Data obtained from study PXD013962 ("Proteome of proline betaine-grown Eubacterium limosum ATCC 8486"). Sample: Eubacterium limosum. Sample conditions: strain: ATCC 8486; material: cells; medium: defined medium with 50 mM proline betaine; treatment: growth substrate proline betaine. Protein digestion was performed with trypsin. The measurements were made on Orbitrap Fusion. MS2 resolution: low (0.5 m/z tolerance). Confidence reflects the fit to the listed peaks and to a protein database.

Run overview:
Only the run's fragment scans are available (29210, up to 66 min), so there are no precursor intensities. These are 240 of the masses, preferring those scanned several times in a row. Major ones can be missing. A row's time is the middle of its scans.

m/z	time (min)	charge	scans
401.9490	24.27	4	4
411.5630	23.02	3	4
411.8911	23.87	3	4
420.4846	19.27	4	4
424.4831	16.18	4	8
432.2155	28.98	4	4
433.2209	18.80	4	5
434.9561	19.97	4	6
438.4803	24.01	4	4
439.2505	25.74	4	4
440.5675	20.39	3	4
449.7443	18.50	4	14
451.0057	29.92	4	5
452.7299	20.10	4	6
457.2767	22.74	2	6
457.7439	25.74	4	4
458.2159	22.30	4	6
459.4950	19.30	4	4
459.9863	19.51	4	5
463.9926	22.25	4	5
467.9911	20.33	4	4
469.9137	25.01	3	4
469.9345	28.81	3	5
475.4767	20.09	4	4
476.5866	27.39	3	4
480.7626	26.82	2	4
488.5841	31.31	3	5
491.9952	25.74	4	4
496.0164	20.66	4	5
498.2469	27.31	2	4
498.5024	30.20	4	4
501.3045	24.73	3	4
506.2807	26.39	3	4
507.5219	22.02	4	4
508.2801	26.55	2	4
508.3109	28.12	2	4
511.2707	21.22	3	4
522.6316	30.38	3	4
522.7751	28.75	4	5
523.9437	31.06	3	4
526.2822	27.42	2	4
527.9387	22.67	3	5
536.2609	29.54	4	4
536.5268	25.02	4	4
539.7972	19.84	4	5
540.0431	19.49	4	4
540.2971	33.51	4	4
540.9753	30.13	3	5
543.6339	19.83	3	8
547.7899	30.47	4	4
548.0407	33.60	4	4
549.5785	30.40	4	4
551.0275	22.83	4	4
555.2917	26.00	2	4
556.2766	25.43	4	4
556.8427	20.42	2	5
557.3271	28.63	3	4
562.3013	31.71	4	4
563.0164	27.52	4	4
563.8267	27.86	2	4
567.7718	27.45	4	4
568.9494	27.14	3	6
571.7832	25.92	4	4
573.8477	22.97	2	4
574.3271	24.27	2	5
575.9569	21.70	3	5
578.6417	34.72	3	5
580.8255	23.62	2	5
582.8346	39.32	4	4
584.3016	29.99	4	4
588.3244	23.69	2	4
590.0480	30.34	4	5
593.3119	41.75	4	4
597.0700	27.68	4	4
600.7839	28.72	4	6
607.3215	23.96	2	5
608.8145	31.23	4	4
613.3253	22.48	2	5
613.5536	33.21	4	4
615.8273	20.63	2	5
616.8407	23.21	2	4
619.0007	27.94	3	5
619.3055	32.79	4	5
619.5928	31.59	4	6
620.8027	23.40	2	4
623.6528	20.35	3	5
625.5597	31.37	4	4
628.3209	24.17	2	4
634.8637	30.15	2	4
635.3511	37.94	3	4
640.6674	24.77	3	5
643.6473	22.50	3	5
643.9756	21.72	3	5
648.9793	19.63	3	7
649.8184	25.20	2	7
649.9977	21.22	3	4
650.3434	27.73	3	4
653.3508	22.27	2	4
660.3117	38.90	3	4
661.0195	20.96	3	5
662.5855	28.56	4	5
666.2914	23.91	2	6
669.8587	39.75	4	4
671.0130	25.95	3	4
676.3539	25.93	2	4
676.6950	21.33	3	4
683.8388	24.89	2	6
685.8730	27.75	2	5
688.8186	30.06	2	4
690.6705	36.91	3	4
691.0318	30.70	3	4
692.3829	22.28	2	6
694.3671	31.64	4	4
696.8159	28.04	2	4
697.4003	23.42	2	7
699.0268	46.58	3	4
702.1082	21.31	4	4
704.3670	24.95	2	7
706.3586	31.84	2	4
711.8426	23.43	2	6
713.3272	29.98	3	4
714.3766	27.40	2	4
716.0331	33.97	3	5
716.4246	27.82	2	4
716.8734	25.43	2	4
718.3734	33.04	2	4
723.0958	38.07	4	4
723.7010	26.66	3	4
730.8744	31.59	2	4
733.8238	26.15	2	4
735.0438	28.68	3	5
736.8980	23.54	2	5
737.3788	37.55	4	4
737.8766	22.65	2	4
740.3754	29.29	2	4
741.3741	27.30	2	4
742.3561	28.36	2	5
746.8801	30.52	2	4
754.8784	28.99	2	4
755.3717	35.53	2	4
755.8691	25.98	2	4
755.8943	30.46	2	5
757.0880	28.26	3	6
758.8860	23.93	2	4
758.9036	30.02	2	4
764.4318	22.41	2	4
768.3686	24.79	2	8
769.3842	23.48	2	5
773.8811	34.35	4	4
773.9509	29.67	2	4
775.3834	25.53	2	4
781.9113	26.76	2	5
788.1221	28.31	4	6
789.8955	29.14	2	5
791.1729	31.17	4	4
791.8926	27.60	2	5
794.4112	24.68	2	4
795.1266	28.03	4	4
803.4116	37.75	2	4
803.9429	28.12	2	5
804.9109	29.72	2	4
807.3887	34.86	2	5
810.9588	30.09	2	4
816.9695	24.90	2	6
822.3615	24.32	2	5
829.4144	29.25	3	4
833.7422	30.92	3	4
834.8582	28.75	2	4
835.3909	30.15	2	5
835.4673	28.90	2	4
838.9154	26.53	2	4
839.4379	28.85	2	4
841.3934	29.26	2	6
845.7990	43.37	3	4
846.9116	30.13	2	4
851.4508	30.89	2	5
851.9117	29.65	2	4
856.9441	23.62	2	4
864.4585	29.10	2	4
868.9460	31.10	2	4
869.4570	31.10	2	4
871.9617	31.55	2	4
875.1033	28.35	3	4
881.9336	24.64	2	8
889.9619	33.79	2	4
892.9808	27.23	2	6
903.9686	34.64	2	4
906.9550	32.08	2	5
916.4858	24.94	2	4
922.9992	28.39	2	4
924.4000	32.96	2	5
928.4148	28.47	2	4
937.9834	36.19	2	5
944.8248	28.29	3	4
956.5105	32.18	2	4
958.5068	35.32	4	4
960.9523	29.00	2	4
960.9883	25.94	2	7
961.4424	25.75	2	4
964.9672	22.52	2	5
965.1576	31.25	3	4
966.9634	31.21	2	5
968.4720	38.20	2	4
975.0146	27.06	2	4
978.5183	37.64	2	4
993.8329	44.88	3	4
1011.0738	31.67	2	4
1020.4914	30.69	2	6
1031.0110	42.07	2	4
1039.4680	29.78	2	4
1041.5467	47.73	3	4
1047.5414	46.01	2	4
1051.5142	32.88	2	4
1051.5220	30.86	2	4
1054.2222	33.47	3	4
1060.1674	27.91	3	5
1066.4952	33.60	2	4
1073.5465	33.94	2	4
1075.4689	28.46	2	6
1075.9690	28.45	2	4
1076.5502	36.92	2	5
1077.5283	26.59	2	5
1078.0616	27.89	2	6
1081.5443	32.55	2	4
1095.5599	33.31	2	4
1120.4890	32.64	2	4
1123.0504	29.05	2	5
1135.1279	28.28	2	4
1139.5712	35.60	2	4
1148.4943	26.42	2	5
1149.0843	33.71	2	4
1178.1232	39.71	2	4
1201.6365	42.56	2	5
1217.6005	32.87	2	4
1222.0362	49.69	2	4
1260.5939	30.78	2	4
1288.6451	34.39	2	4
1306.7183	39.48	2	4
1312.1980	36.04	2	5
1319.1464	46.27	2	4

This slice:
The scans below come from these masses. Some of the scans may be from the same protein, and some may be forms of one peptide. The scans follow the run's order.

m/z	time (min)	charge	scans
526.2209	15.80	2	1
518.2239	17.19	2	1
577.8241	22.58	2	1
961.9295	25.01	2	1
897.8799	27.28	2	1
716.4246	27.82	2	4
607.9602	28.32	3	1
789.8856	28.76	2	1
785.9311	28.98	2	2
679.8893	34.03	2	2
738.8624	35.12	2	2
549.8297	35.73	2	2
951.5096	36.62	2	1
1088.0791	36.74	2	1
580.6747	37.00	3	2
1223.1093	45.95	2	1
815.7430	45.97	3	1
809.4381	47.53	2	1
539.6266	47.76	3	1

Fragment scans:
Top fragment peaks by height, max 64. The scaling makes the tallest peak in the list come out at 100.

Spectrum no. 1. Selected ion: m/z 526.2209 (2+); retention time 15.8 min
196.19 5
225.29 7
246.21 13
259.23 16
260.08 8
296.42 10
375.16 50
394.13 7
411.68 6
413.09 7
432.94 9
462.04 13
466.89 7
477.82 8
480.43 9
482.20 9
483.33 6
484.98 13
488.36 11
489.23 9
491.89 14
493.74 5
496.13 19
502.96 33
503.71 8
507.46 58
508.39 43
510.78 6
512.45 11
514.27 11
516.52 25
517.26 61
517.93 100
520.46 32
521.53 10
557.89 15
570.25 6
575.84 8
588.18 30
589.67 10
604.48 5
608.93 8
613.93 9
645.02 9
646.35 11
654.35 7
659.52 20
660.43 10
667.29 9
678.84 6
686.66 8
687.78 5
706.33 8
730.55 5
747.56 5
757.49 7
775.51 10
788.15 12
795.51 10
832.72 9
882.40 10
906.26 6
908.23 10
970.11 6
Peptide matches:
1. EM(ox)EEAAEAR	very strong
Assigned peaks: 246.21 is y_2 | 259.23 is b_2-H2O or y_5++ | 375.16 is y_3 | 462.04 is y_8++ | 588.18 is b_5-H2O | 646.35 is y_6 | 757.49 is y_7-H2O | 775.51 is y_7 | 788.15 is b_7-H2O

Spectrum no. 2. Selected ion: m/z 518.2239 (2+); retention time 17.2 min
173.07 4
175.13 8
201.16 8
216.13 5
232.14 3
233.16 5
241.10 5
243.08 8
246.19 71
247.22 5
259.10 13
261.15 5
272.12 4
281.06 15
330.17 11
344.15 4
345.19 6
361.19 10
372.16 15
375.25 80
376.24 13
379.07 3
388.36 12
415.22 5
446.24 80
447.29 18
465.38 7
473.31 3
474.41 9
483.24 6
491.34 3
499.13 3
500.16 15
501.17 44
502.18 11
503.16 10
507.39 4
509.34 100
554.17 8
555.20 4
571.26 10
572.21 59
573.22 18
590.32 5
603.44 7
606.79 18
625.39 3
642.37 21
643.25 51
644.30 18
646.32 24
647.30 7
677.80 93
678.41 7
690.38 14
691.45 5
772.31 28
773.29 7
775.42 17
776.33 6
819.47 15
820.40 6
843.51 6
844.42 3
Compared with scan 1, this peptide measures about 15.99 Da lighter. The peaks in common include scan 1's y_2, y_3, y_6 and y_7.
Peptide matches:
1. EMEEAAEAR	very strong
Assigned peaks: 175.13 is y_1 | 233.16 is a_2 | 243.08 is b_2-H2O | 246.19 is y_2 | 259.10 is y_5++ | 261.15 is b_2 | 372.16 is b_3-H2O | 375.25 is y_3 | 376.24 is y_3 iso1 | 388.36 is y_7++ | 446.24 is y_4 | 447.29 is y_4 iso1 | 501.17 is b_4-H2O | 502.18 is b_4-H2O iso1 | 509.34 is precursor-H2O++ | 572.21 is b_5-H2O | 573.22 is b_5-H2O iso1 | 590.32 is b_5 | 643.25 is b_6-H2O | 644.30 is b_6-H2O iso1 | 646.32 is y_6 | 647.30 is y_6 iso1 | 772.31 is b_7-H2O | 773.29 is b_7-H2O iso1 | 775.42 is y_7 | 776.33 is y_7 iso1

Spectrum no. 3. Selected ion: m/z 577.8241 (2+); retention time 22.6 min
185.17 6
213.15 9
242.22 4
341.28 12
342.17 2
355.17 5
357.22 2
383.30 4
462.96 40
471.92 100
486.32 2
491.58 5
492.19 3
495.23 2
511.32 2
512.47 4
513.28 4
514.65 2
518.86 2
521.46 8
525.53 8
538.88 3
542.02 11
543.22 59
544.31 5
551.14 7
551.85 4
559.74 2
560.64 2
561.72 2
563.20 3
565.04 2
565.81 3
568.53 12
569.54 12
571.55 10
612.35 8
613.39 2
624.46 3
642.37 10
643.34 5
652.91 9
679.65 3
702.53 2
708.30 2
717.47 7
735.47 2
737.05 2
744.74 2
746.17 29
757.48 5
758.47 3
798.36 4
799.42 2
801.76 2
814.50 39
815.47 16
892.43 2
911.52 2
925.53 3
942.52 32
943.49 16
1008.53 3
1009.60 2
Peptide matches:
1. IVQGDVPEGLK	very strong
Assigned peaks: 185.17 is a_2 | 213.15 is b_2 | 242.22 is y_2-H2O | 341.28 is b_3 | 462.96 is y_9-H2O++ | 471.92 is y_9++ | 495.23 is b_5-H2O | 521.46 is y_10++ | 543.22 is y_5 | 544.31 is y_5 iso1 | 568.53 is precursor-H2O++ | 612.35 is b_6 | 613.39 is b_6 iso1 | 624.46 is y_6-H2O | 642.37 is y_6 | 643.34 is y_6 iso1 | 757.48 is y_7 | 758.47 is y_7 iso1 | 814.50 is y_8 | 815.47 is y_8 iso1 | 925.53 is y_9-NH3 | 942.52 is y_9 | 943.49 is y_9 iso1 | 1008.53 is b_10 | 1009.60 is b_10 iso1

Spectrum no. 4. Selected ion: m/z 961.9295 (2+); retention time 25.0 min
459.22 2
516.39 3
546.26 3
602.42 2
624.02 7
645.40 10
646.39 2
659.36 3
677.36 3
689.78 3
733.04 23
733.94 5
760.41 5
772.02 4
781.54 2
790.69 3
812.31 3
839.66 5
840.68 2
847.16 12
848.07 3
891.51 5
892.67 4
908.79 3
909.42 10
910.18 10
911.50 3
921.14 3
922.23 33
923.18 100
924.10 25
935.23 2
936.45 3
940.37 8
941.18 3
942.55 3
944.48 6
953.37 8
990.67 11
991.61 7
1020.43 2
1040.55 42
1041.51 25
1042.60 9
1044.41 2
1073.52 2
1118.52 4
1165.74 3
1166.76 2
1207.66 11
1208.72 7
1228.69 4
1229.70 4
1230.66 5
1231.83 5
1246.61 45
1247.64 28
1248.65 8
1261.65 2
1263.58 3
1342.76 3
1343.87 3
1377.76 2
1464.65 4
Peptide matches:
1. TEIDSMPEEMDEVNRK	very strong
Assigned peaks: 459.22 is b_4 | 516.39 is y_4 | 546.26 is b_5 | 645.40 is y_5 | 646.39 is y_5 iso1 | 659.36 is b_6-H2O | 677.36 is b_6 | 733.04 is y_12++ | 760.41 is y_6 | 847.16 is y_14++ | 891.51 is y_7 | 911.50 is y_15++ | 1020.43 is y_8 | 1228.69 is y_10-H2O | 1246.61 is y_10 | 1247.64 is y_10 iso1 | 1377.76 is y_11 | 1464.65 is y_12

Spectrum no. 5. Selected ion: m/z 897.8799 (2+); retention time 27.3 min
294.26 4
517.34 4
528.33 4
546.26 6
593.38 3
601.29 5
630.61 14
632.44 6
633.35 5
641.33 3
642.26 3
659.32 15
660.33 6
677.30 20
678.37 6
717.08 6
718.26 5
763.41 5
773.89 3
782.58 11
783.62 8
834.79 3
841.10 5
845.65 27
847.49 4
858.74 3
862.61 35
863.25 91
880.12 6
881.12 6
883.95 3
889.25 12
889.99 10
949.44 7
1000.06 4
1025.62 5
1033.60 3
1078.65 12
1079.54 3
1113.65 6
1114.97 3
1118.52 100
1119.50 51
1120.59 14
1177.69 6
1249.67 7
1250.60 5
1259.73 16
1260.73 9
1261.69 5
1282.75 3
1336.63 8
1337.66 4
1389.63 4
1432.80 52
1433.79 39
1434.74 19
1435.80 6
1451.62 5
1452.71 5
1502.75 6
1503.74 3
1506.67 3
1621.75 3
Compared with scan 4, the neutral mass is about 128.10 Da lighter. The peaks in common include that scan's b_5 and b_6. Moved by the same mass: scan 4's y_5 to 517.34 (y_4 here), y_6 to 632.44 (y_5 here), y_7 to 763.41 (y_6 here), y_10 to 1118.52 (y_9 here), y_11 to 1249.67 (y_10 here).
Peptide matches:
1. TEIDSMPEEMDEVNR	very strong
Assigned peaks: 517.34 is y_4 | 528.33 is b_5-H2O | 546.26 is b_5 | 632.44 is y_5 | 659.32 is b_6-H2O | 660.33 is b_6-H2O iso1 | 677.30 is b_6 | 678.37 is b_6 iso1 | 763.41 is y_6 | 847.49 is y_14++ | 889.25 is precursor-H2O++ | 1118.52 is y_9 | 1119.50 is y_9 iso1 | 1249.67 is y_10 | 1336.63 is y_11 | 1337.66 is y_11 iso1 | 1389.63 is b_12-H2O | 1451.62 is y_12 | 1452.71 is y_12 iso1 | 1506.67 is b_13

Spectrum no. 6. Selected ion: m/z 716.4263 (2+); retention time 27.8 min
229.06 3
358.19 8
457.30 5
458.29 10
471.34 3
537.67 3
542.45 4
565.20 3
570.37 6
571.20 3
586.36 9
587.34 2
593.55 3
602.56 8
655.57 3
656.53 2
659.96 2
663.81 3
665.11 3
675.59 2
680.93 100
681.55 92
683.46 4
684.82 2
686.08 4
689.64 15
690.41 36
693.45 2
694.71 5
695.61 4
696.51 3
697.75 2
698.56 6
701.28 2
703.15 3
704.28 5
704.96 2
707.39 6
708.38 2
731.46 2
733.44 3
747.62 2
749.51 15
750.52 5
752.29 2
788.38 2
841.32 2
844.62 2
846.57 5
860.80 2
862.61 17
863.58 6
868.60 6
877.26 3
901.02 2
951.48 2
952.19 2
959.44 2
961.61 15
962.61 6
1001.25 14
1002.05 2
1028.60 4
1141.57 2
Peptide matches:
1. IDEIVLYKPLTK	very strong
Assigned peaks: 229.06 is b_2 | 358.19 is b_3 | 458.29 is y_4 | 471.34 is b_4 | 542.45 is a_5 | 570.37 is b_5 | 571.20 is b_5 iso1 | 586.36 is y_5 | 587.34 is y_5 iso1 | 602.56 is y_10++ | 659.96 is y_11++ | 683.46 is b_6 | 731.46 is y_6-H2O | 749.51 is y_6 | 750.52 is y_6 iso1 | 844.62 is y_7-H2O | 846.57 is b_7 | 862.61 is y_7 | 863.58 is y_7 iso1 | 961.61 is y_8 | 962.61 is y_8 iso1

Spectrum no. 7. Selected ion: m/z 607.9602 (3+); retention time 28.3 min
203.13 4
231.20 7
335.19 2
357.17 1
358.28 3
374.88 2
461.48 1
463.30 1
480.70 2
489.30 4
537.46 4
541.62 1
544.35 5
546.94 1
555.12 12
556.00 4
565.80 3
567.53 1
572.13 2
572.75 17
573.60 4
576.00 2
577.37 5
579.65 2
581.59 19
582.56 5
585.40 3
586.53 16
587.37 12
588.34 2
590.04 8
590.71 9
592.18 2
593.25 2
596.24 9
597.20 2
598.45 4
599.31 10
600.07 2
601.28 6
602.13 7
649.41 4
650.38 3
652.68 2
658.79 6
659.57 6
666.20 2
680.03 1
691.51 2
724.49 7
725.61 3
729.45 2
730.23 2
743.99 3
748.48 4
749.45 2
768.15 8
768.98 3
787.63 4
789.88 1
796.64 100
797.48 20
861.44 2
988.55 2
Peptide matches:
1. TEGSMDAGNMLKPMLAR	very strong
Assigned peaks: 203.13 is a_2 | 231.20 is b_2 | 537.46 is y_9++ | 565.80 is y_10++ | 601.28 is y_11++ | 724.49 is y_13++ | 768.15 is y_14++ | 796.64 is y_15++

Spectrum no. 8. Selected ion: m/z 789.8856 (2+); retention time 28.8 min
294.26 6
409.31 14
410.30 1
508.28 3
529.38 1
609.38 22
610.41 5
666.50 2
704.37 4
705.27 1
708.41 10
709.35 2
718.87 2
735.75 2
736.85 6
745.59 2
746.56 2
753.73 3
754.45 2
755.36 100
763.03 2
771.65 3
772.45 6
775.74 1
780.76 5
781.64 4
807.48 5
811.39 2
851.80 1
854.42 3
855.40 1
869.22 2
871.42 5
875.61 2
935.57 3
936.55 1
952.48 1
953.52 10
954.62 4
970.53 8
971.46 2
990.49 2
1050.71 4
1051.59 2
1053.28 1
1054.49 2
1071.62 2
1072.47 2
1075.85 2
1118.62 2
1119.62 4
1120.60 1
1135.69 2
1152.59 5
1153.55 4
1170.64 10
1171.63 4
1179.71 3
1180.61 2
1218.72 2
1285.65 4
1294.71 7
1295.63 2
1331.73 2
Peptide matches:
1. GNLDEDQVVTVDFK	very strong
Assigned peaks: 294.26 is y_2 | 409.31 is y_3 | 410.30 is y_3 iso1 | 508.28 is y_4 | 609.38 is y_5 | 610.41 is y_5 iso1 | 704.37 is y_12++ | 708.41 is y_6 | 709.35 is y_6 iso1 | 754.45 is b_7-H2O | 755.36 is b_7-NH3 | 772.45 is b_7 | 807.48 is y_7 | 854.42 is b_8-NH3 | 855.40 is b_8-NH3 iso1 | 871.42 is b_8 | 935.57 is y_8 | 936.55 is y_8 iso1 | 953.52 is b_9-NH3 | 954.62 is b_9-NH3 iso1 | 970.53 is b_9 | 971.46 is b_9 iso1 | 1050.71 is y_9 | 1051.59 is y_9 iso1 | 1054.49 is b_10-NH3 | 1152.59 is b_11-H2O | 1170.64 is b_11 | 1171.63 is b_11 iso1 | 1179.71 is y_10 | 1180.61 is y_10 iso1 | 1285.65 is b_12 | 1294.71 is y_11 | 1295.63 is y_11 iso1

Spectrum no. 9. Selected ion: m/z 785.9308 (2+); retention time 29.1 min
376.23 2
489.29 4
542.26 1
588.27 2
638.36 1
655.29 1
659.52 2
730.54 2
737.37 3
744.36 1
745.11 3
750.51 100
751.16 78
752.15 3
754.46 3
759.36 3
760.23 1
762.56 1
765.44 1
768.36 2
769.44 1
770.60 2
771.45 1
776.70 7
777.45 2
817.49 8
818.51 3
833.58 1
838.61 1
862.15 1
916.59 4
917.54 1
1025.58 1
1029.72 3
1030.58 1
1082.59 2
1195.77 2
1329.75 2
Peptide matches:
1. IQDNALVSAAVLSNR	strong
Assigned peaks: 376.23 is y_3 | 489.29 is y_4 | 737.37 is b_7-NH3 | 754.46 is b_7 | 817.49 is y_8 | 818.51 is y_8 iso1 | 916.59 is y_9 | 917.54 is y_9 iso1 | 1029.72 is y_10 | 1030.58 is y_10 iso1 | 1082.59 is b_11

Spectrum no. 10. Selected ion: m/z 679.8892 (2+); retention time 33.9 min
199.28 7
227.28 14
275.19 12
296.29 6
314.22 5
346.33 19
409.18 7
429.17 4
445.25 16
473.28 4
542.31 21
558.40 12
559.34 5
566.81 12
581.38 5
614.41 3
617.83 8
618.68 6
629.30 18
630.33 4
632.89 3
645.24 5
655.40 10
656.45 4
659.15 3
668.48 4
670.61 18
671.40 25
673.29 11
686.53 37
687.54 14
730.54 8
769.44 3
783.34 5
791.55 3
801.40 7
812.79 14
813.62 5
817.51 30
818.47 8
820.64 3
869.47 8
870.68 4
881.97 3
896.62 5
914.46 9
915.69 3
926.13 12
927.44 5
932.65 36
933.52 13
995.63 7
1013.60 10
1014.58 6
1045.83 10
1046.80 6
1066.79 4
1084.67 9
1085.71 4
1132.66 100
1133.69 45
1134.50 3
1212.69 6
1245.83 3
Peptide matches:
1. IISLDMGALVAGAK	very strong
Assigned peaks: 199.28 is a_2 | 227.28 is b_2 | 275.19 is y_3 | 296.29 is b_3-H2O | 314.22 is b_3 | 346.33 is y_4 | 445.25 is y_5 | 542.31 is b_5 | 558.40 is y_6 | 559.34 is y_6 iso1 | 566.81 is y_12++ | 629.30 is y_7 | 630.33 is y_7 iso1 | 655.40 is b_6-H2O | 656.45 is b_6-H2O iso1 | 668.48 is y_8-H2O | 673.29 is b_6 | 686.53 is y_8 | 687.54 is y_8 iso1 | 730.54 is b_7 | 783.34 is b_8-H2O | 801.40 is b_8 | 817.51 is y_9 | 818.47 is y_9 iso1 | 896.62 is b_9-H2O | 914.46 is b_9 | 932.65 is y_10 | 933.52 is y_10 iso1 | 995.63 is b_10-H2O | 1013.60 is b_10 | 1014.58 is b_10 iso1 | 1045.83 is y_11 | 1046.80 is y_11 iso1 | 1084.67 is b_11 | 1085.71 is b_11 iso1 | 1132.66 is y_12 | 1133.69 is y_12 iso1 | 1212.69 is b_13 | 1245.83 is y_13

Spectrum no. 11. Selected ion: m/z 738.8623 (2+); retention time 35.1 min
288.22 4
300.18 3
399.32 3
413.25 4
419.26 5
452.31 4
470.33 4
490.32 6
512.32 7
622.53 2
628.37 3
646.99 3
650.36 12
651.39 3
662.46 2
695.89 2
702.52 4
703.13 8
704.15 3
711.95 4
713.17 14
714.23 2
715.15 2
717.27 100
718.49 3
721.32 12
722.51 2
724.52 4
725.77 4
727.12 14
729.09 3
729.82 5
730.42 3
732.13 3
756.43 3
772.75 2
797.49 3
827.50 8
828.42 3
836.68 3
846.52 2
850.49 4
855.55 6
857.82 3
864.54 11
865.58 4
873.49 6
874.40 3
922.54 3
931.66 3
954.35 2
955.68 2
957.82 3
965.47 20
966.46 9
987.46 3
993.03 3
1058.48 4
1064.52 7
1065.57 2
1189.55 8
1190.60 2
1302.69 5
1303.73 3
Peptide matches:
1. AIDLVDEAC(cam)AMIR	very strong
Assigned peaks: 288.22 is y_2 | 300.18 is b_3 | 413.25 is b_4 | 419.26 is y_3 | 490.32 is y_4 | 512.32 is b_5 | 650.36 is y_5 | 651.39 is y_5 iso1 | 721.32 is y_6 | 722.51 is y_6 iso1 | 756.43 is b_7 | 827.50 is b_8 | 828.42 is b_8 iso1 | 850.49 is y_7 | 965.47 is y_8 | 966.46 is y_8 iso1 | 987.46 is b_9 | 1058.48 is b_10 | 1064.52 is y_9 | 1065.57 is y_9 iso1 | 1189.55 is b_11 | 1190.60 is b_11 iso1 | 1302.69 is b_12 | 1303.73 is b_12 iso1

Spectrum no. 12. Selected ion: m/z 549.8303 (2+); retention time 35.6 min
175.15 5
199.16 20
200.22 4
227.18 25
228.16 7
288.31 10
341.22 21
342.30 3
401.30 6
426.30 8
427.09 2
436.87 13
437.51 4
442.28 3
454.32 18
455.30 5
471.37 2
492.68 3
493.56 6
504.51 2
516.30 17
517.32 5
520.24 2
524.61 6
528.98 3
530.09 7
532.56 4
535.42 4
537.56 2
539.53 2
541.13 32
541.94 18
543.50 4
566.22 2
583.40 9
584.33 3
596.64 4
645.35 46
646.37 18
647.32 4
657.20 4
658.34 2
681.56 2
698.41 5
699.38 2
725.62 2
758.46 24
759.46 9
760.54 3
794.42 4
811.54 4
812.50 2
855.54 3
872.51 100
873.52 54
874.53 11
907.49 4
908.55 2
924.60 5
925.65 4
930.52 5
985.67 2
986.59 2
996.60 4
Peptide matches:
1. LLNLEDILR	very strong
Assigned peaks: 175.15 is y_1 | 199.16 is a_2 | 227.18 is b_2 | 288.31 is y_2 | 341.22 is b_3 | 401.30 is y_3 | 426.30 is a_4 | 436.87 is y_7++ | 454.32 is b_4 | 455.30 is b_4 iso1 | 516.30 is y_4 | 517.32 is y_4 iso1 | 541.13 is precursor-H2O++ | 583.40 is b_5 | 584.33 is b_5 iso1 | 645.35 is y_5 | 646.37 is y_5 iso1 | 698.41 is b_6 | 699.38 is b_6 iso1 | 758.46 is y_6 | 759.46 is y_6 iso1 | 794.42 is b_7-NH3 | 811.54 is b_7 | 812.50 is b_7 iso1 | 855.54 is y_7-NH3 | 872.51 is y_7 | 873.52 is y_7 iso1 | 907.49 is b_8-NH3 | 908.55 is b_8-NH3 iso1 | 924.60 is b_8 | 985.67 is y_8

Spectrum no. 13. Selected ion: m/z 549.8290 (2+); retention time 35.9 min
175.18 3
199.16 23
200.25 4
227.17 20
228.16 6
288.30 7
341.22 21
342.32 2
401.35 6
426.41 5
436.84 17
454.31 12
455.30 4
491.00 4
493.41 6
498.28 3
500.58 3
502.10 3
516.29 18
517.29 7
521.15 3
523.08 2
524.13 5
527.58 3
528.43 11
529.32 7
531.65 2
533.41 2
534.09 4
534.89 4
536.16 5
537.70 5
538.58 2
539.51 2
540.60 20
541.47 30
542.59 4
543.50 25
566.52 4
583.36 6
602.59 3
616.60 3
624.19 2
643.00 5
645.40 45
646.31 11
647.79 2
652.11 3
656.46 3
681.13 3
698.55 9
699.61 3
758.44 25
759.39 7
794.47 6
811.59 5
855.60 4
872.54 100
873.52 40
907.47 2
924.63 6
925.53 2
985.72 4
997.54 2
Same precursor as scan 12 and at about the same time. Shared peaks include scan 12's y_1, y_2, y_3, y_4, y_5, y_6, y_7 and y_7++.
Peptide matches:
1. LLNLEDILR	very strong
Assigned peaks: 175.18 is y_1 | 199.16 is a_2 | 227.17 is b_2 | 288.30 is y_2 | 341.22 is b_3 | 401.35 is y_3 | 436.84 is y_7++ | 454.31 is b_4 | 455.30 is b_4 iso1 | 498.28 is y_4-H2O | 516.29 is y_4 | 517.29 is y_4 iso1 | 583.36 is b_5 | 645.40 is y_5 | 646.31 is y_5 iso1 | 698.55 is b_6 | 699.61 is b_6 iso1 | 758.44 is y_6 | 759.39 is y_6 iso1 | 794.47 is b_7-NH3 | 811.59 is b_7 | 872.54 is y_7 | 873.52 is y_7 iso1 | 907.47 is b_8-NH3 | 924.63 is b_8 | 925.53 is b_8 iso1

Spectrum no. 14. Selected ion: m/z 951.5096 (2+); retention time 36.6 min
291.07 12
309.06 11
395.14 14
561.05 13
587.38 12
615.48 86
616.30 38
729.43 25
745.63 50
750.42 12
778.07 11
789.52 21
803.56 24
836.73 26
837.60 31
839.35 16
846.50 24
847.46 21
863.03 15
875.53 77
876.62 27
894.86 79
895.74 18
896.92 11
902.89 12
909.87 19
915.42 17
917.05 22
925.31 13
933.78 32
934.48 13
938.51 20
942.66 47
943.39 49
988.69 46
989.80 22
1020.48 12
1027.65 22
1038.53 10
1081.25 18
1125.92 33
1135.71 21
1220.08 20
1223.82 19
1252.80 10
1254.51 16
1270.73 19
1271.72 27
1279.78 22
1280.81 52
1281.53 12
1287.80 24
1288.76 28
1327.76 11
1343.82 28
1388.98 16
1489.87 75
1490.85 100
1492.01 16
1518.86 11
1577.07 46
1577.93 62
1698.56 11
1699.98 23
Peptide matches:
1. NPNSPIGSFLFLGPTGVGK	very strong
Assigned peaks: 309.06 is b_3-NH3 | 395.14 is b_4-H2O | 615.48 is y_7 | 616.30 is y_7 iso1 | 745.63 is y_15++ | 750.42 is b_8-NH3 | 875.53 is y_9 | 876.62 is y_9 iso1 | 894.86 is y_18++ | 942.66 is precursor-H2O++ | 988.69 is y_10 | 989.80 is y_10 iso1 | 1027.65 is b_10 | 1135.71 is y_11 | 1270.73 is b_12-NH3 | 1279.78 is y_13 | 1287.80 is b_12 | 1327.76 is b_13-NH3 | 1489.87 is y_15 | 1577.07 is y_16

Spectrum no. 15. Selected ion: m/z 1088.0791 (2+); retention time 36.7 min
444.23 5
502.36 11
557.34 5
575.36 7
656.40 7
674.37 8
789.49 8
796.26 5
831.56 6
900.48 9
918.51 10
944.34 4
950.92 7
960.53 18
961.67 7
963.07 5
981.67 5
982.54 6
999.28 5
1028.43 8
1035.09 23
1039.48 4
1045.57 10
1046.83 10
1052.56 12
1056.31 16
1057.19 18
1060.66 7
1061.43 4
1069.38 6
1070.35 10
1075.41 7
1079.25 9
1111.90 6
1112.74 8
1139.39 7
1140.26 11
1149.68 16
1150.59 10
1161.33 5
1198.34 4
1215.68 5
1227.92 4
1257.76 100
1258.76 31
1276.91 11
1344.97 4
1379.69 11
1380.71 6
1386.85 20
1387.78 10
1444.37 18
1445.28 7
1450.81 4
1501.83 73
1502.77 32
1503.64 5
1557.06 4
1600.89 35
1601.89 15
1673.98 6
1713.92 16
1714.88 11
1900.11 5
Peptide matches:
1. FQSVLVDEPTVEDTITILR	very strong
Assigned peaks: 444.23 is b_4-H2O | 502.36 is y_4 | 557.34 is b_5-H2O | 575.36 is b_5 | 656.40 is b_6-H2O | 674.37 is b_6 | 789.49 is b_7 | 831.56 is y_7 | 900.48 is b_8-H2O | 918.51 is b_8 | 960.53 is y_8 | 961.67 is y_8 iso1 | 1079.25 is precursor-H2O++ | 1215.68 is b_11 | 1257.76 is y_11 | 1258.76 is y_11 iso1 | 1386.85 is y_12 | 1387.78 is y_12 iso1 | 1501.83 is y_13 | 1502.77 is y_13 iso1 | 1600.89 is y_14 | 1601.89 is y_14 iso1 | 1673.98 is b_15 | 1713.92 is y_15 | 1714.88 is y_15 iso1 | 1900.11 is y_17

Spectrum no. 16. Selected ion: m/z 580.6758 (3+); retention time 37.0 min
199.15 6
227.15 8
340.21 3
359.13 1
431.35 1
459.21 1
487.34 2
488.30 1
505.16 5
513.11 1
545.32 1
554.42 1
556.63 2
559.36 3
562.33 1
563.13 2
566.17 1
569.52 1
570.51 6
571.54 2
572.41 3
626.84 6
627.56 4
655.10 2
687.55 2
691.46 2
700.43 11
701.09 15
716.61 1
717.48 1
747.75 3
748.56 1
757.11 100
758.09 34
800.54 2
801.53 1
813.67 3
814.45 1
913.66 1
Peptide matches:
1. IILFIDELHTIVGAGK picked at isotope +1	strong
Assigned peaks: 199.15 is a_2 | 227.15 is b_2 | 340.21 is b_3 | 487.34 is b_4 | 505.16 is y_14+++ | 570.51 is y_11++ | 572.41 is a_5 | 626.84 is y_12++ | 691.46 is y_13-H2O++ | 700.43 is y_13++ | 757.11 is y_14++ | 813.67 is y_15++

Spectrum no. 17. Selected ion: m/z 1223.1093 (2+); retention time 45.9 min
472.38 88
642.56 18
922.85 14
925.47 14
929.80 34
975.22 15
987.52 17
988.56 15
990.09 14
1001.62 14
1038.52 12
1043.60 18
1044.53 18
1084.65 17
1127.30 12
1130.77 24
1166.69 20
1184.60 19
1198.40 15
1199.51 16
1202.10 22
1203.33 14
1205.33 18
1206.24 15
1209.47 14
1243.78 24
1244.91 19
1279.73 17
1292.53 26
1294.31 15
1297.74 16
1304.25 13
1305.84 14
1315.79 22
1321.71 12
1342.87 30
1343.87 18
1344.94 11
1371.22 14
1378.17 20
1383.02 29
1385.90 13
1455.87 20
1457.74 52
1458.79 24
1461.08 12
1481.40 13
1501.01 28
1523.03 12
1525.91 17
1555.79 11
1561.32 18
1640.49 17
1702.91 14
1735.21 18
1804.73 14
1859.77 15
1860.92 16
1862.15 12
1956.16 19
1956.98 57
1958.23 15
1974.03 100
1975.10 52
Peptide matches:
1. ESVTEDEIAEVISNWTGIPLSR	strong
Assigned peaks: 472.38 is y_4 | 642.56 is y_6 | 929.80 is y_8 | 1043.60 is y_9 | 1130.77 is y_10 | 1184.60 is b_11-H2O | 1243.78 is y_11 | 1244.91 is y_11 iso1 | 1297.74 is b_12-H2O | 1315.79 is b_12 | 1342.87 is y_12 | 1343.87 is y_12 iso1 | 1525.91 is y_14-NH3 | 1702.91 is b_15 | 1956.98 is b_18-NH3 | 1974.03 is b_18 | 1975.10 is b_18 iso1

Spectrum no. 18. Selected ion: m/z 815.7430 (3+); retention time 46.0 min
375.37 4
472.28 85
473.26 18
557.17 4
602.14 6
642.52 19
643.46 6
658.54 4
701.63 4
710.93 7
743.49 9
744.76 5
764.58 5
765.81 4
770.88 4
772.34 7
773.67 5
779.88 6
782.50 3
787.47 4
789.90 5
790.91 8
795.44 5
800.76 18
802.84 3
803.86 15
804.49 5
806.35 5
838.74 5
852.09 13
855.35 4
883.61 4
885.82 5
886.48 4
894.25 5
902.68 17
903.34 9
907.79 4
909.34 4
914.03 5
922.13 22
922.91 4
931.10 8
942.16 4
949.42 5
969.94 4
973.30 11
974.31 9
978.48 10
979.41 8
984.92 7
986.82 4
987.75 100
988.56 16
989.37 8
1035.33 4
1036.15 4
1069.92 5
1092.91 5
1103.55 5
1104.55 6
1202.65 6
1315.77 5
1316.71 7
The same neutral mass as scan 17, at another charge and at about the same time. Shared peaks include scan 17's b_12, y_4 and y_6.
Peptide matches:
1. ESVTEDEIAEVISNWTGIPLSR	strong
Assigned peaks: 375.37 is y_3 | 472.28 is y_4 | 473.26 is y_4 iso1 | 642.52 is y_6 | 643.46 is y_6 iso1 | 743.49 is y_7 | 852.09 is b_15++ | 902.68 is b_16++ | 903.34 is b_8 | 922.13 is b_17-H2O++ | 931.10 is b_17++ | 978.48 is b_18-H2O++ | 987.75 is b_18++ | 1036.15 is b_19++ | 1103.55 is b_10 | 1202.65 is b_11 | 1315.77 is b_12

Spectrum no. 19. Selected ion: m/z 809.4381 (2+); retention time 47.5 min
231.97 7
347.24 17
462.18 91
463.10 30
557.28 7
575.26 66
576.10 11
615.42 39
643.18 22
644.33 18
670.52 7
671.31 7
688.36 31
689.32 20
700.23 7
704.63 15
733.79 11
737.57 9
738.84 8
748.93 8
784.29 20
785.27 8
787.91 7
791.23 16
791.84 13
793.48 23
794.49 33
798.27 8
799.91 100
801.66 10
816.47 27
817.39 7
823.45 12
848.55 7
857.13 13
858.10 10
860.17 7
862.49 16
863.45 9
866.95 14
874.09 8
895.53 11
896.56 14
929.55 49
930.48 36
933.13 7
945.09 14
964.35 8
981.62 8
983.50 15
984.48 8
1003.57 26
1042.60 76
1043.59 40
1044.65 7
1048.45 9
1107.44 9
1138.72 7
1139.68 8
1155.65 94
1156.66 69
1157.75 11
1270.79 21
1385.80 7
Peptide matches:
1. DVFN(deam)VLLQILDDGR	moderate
2. DVFNVLLQILDDGR picked at isotope +1	very weak
A deamidated peptide is hard to tell from a heavier isotope of the unmodified one.
Assigned peaks for the first candidate: 347.24 is y_3 | 462.18 is y_4 | 463.10 is y_4 iso1 | 557.28 is y_5-H2O | 575.26 is y_5 | 576.10 is y_5 iso1 | 688.36 is y_6 | 689.32 is b_6 | 816.47 is y_7 | 817.39 is y_7 iso1 | 929.55 is y_8 | 1042.60 is y_9 | 1138.72 is b_10-H2O | 1139.68 is b_10-NH3 | 1385.80 is y_12-H2O

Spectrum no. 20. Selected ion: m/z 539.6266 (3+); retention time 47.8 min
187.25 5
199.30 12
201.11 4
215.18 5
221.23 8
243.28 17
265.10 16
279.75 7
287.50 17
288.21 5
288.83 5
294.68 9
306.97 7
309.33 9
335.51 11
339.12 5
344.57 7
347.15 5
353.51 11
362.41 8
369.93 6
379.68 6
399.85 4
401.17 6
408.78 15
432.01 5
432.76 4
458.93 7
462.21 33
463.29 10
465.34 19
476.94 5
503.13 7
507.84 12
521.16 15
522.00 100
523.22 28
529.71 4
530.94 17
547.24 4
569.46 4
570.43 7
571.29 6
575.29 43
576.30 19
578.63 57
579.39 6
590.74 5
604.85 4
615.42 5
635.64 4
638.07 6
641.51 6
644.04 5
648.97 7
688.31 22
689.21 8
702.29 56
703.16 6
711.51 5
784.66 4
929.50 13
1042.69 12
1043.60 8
Peptide matches:
1. DVFNVLLQILDDGR	very strong
Assigned peaks: 347.15 is y_3 | 408.78 is y_7++ | 462.21 is y_4 | 463.29 is y_4 iso1 | 465.34 is y_8++ or b_8++ | 522.00 is y_9++ or b_9++ | 575.29 is y_5 or b_5 | 578.63 is b_10++ | 688.31 is y_6 or b_6 | 702.29 is y_12++ | 929.50 is y_8 or b_8 | 1042.69 is y_9 or b_9

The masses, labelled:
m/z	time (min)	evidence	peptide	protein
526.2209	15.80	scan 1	EM(ox)EEAAEAR	clpB
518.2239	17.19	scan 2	EMEEAAEAR	clpB
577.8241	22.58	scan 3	IVQGDVPEGLK	clpB
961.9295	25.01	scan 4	TEIDSMPEEMDEVNRK	clpB
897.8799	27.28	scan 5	TEIDSMPEEMDEVNR	clpB
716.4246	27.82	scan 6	IDEIVLYKPLTK	clpB
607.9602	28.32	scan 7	TEGSMDAGNMLKPMLAR	clpB
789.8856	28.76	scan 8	GNLDEDQVVTVDFK	clpB
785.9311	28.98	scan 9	IQDNALVSAAVLSNR	clpB
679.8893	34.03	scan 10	IISLDMGALVAGAK	clpB
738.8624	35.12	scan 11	AIDLVDEAC(cam)AMIR	clpB
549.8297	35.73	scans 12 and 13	LLNLEDILR	clpB
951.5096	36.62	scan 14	NPNSPIGSFLFLGPTGVGK	clpB
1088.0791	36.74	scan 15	FQSVLVDEPTVEDTITILR	clpB
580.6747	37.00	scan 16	IILFIDELHTIVGAGK picked at isotope +1	clpB
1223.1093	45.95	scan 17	ESVTEDEIAEVISNWTGIPLSR	clpB
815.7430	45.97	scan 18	ESVTEDEIAEVISNWTGIPLSR	clpB
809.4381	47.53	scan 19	DVFN(deam)VLLQILDDGR (uncertain)	clpB
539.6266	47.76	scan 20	DVFNVLLQILDDGR	clpB

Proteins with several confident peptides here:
- Scans 1, 2, 3, 4, 5, 6, 7, 8, 9, 10, 11, 12, 13, 14, 15, 16, 17, 18, 19 and 20: 16 peptides of Chaperone protein ClpB (clpB, A0ABT5UIP6). These scans cover residues 228-238, 242-255, 278-310, 338-356, 370-384, 395-423, 520-528, 537-558, 567-575, 601-619, 693-706, 767-778 and 846-859 of its 867 residues.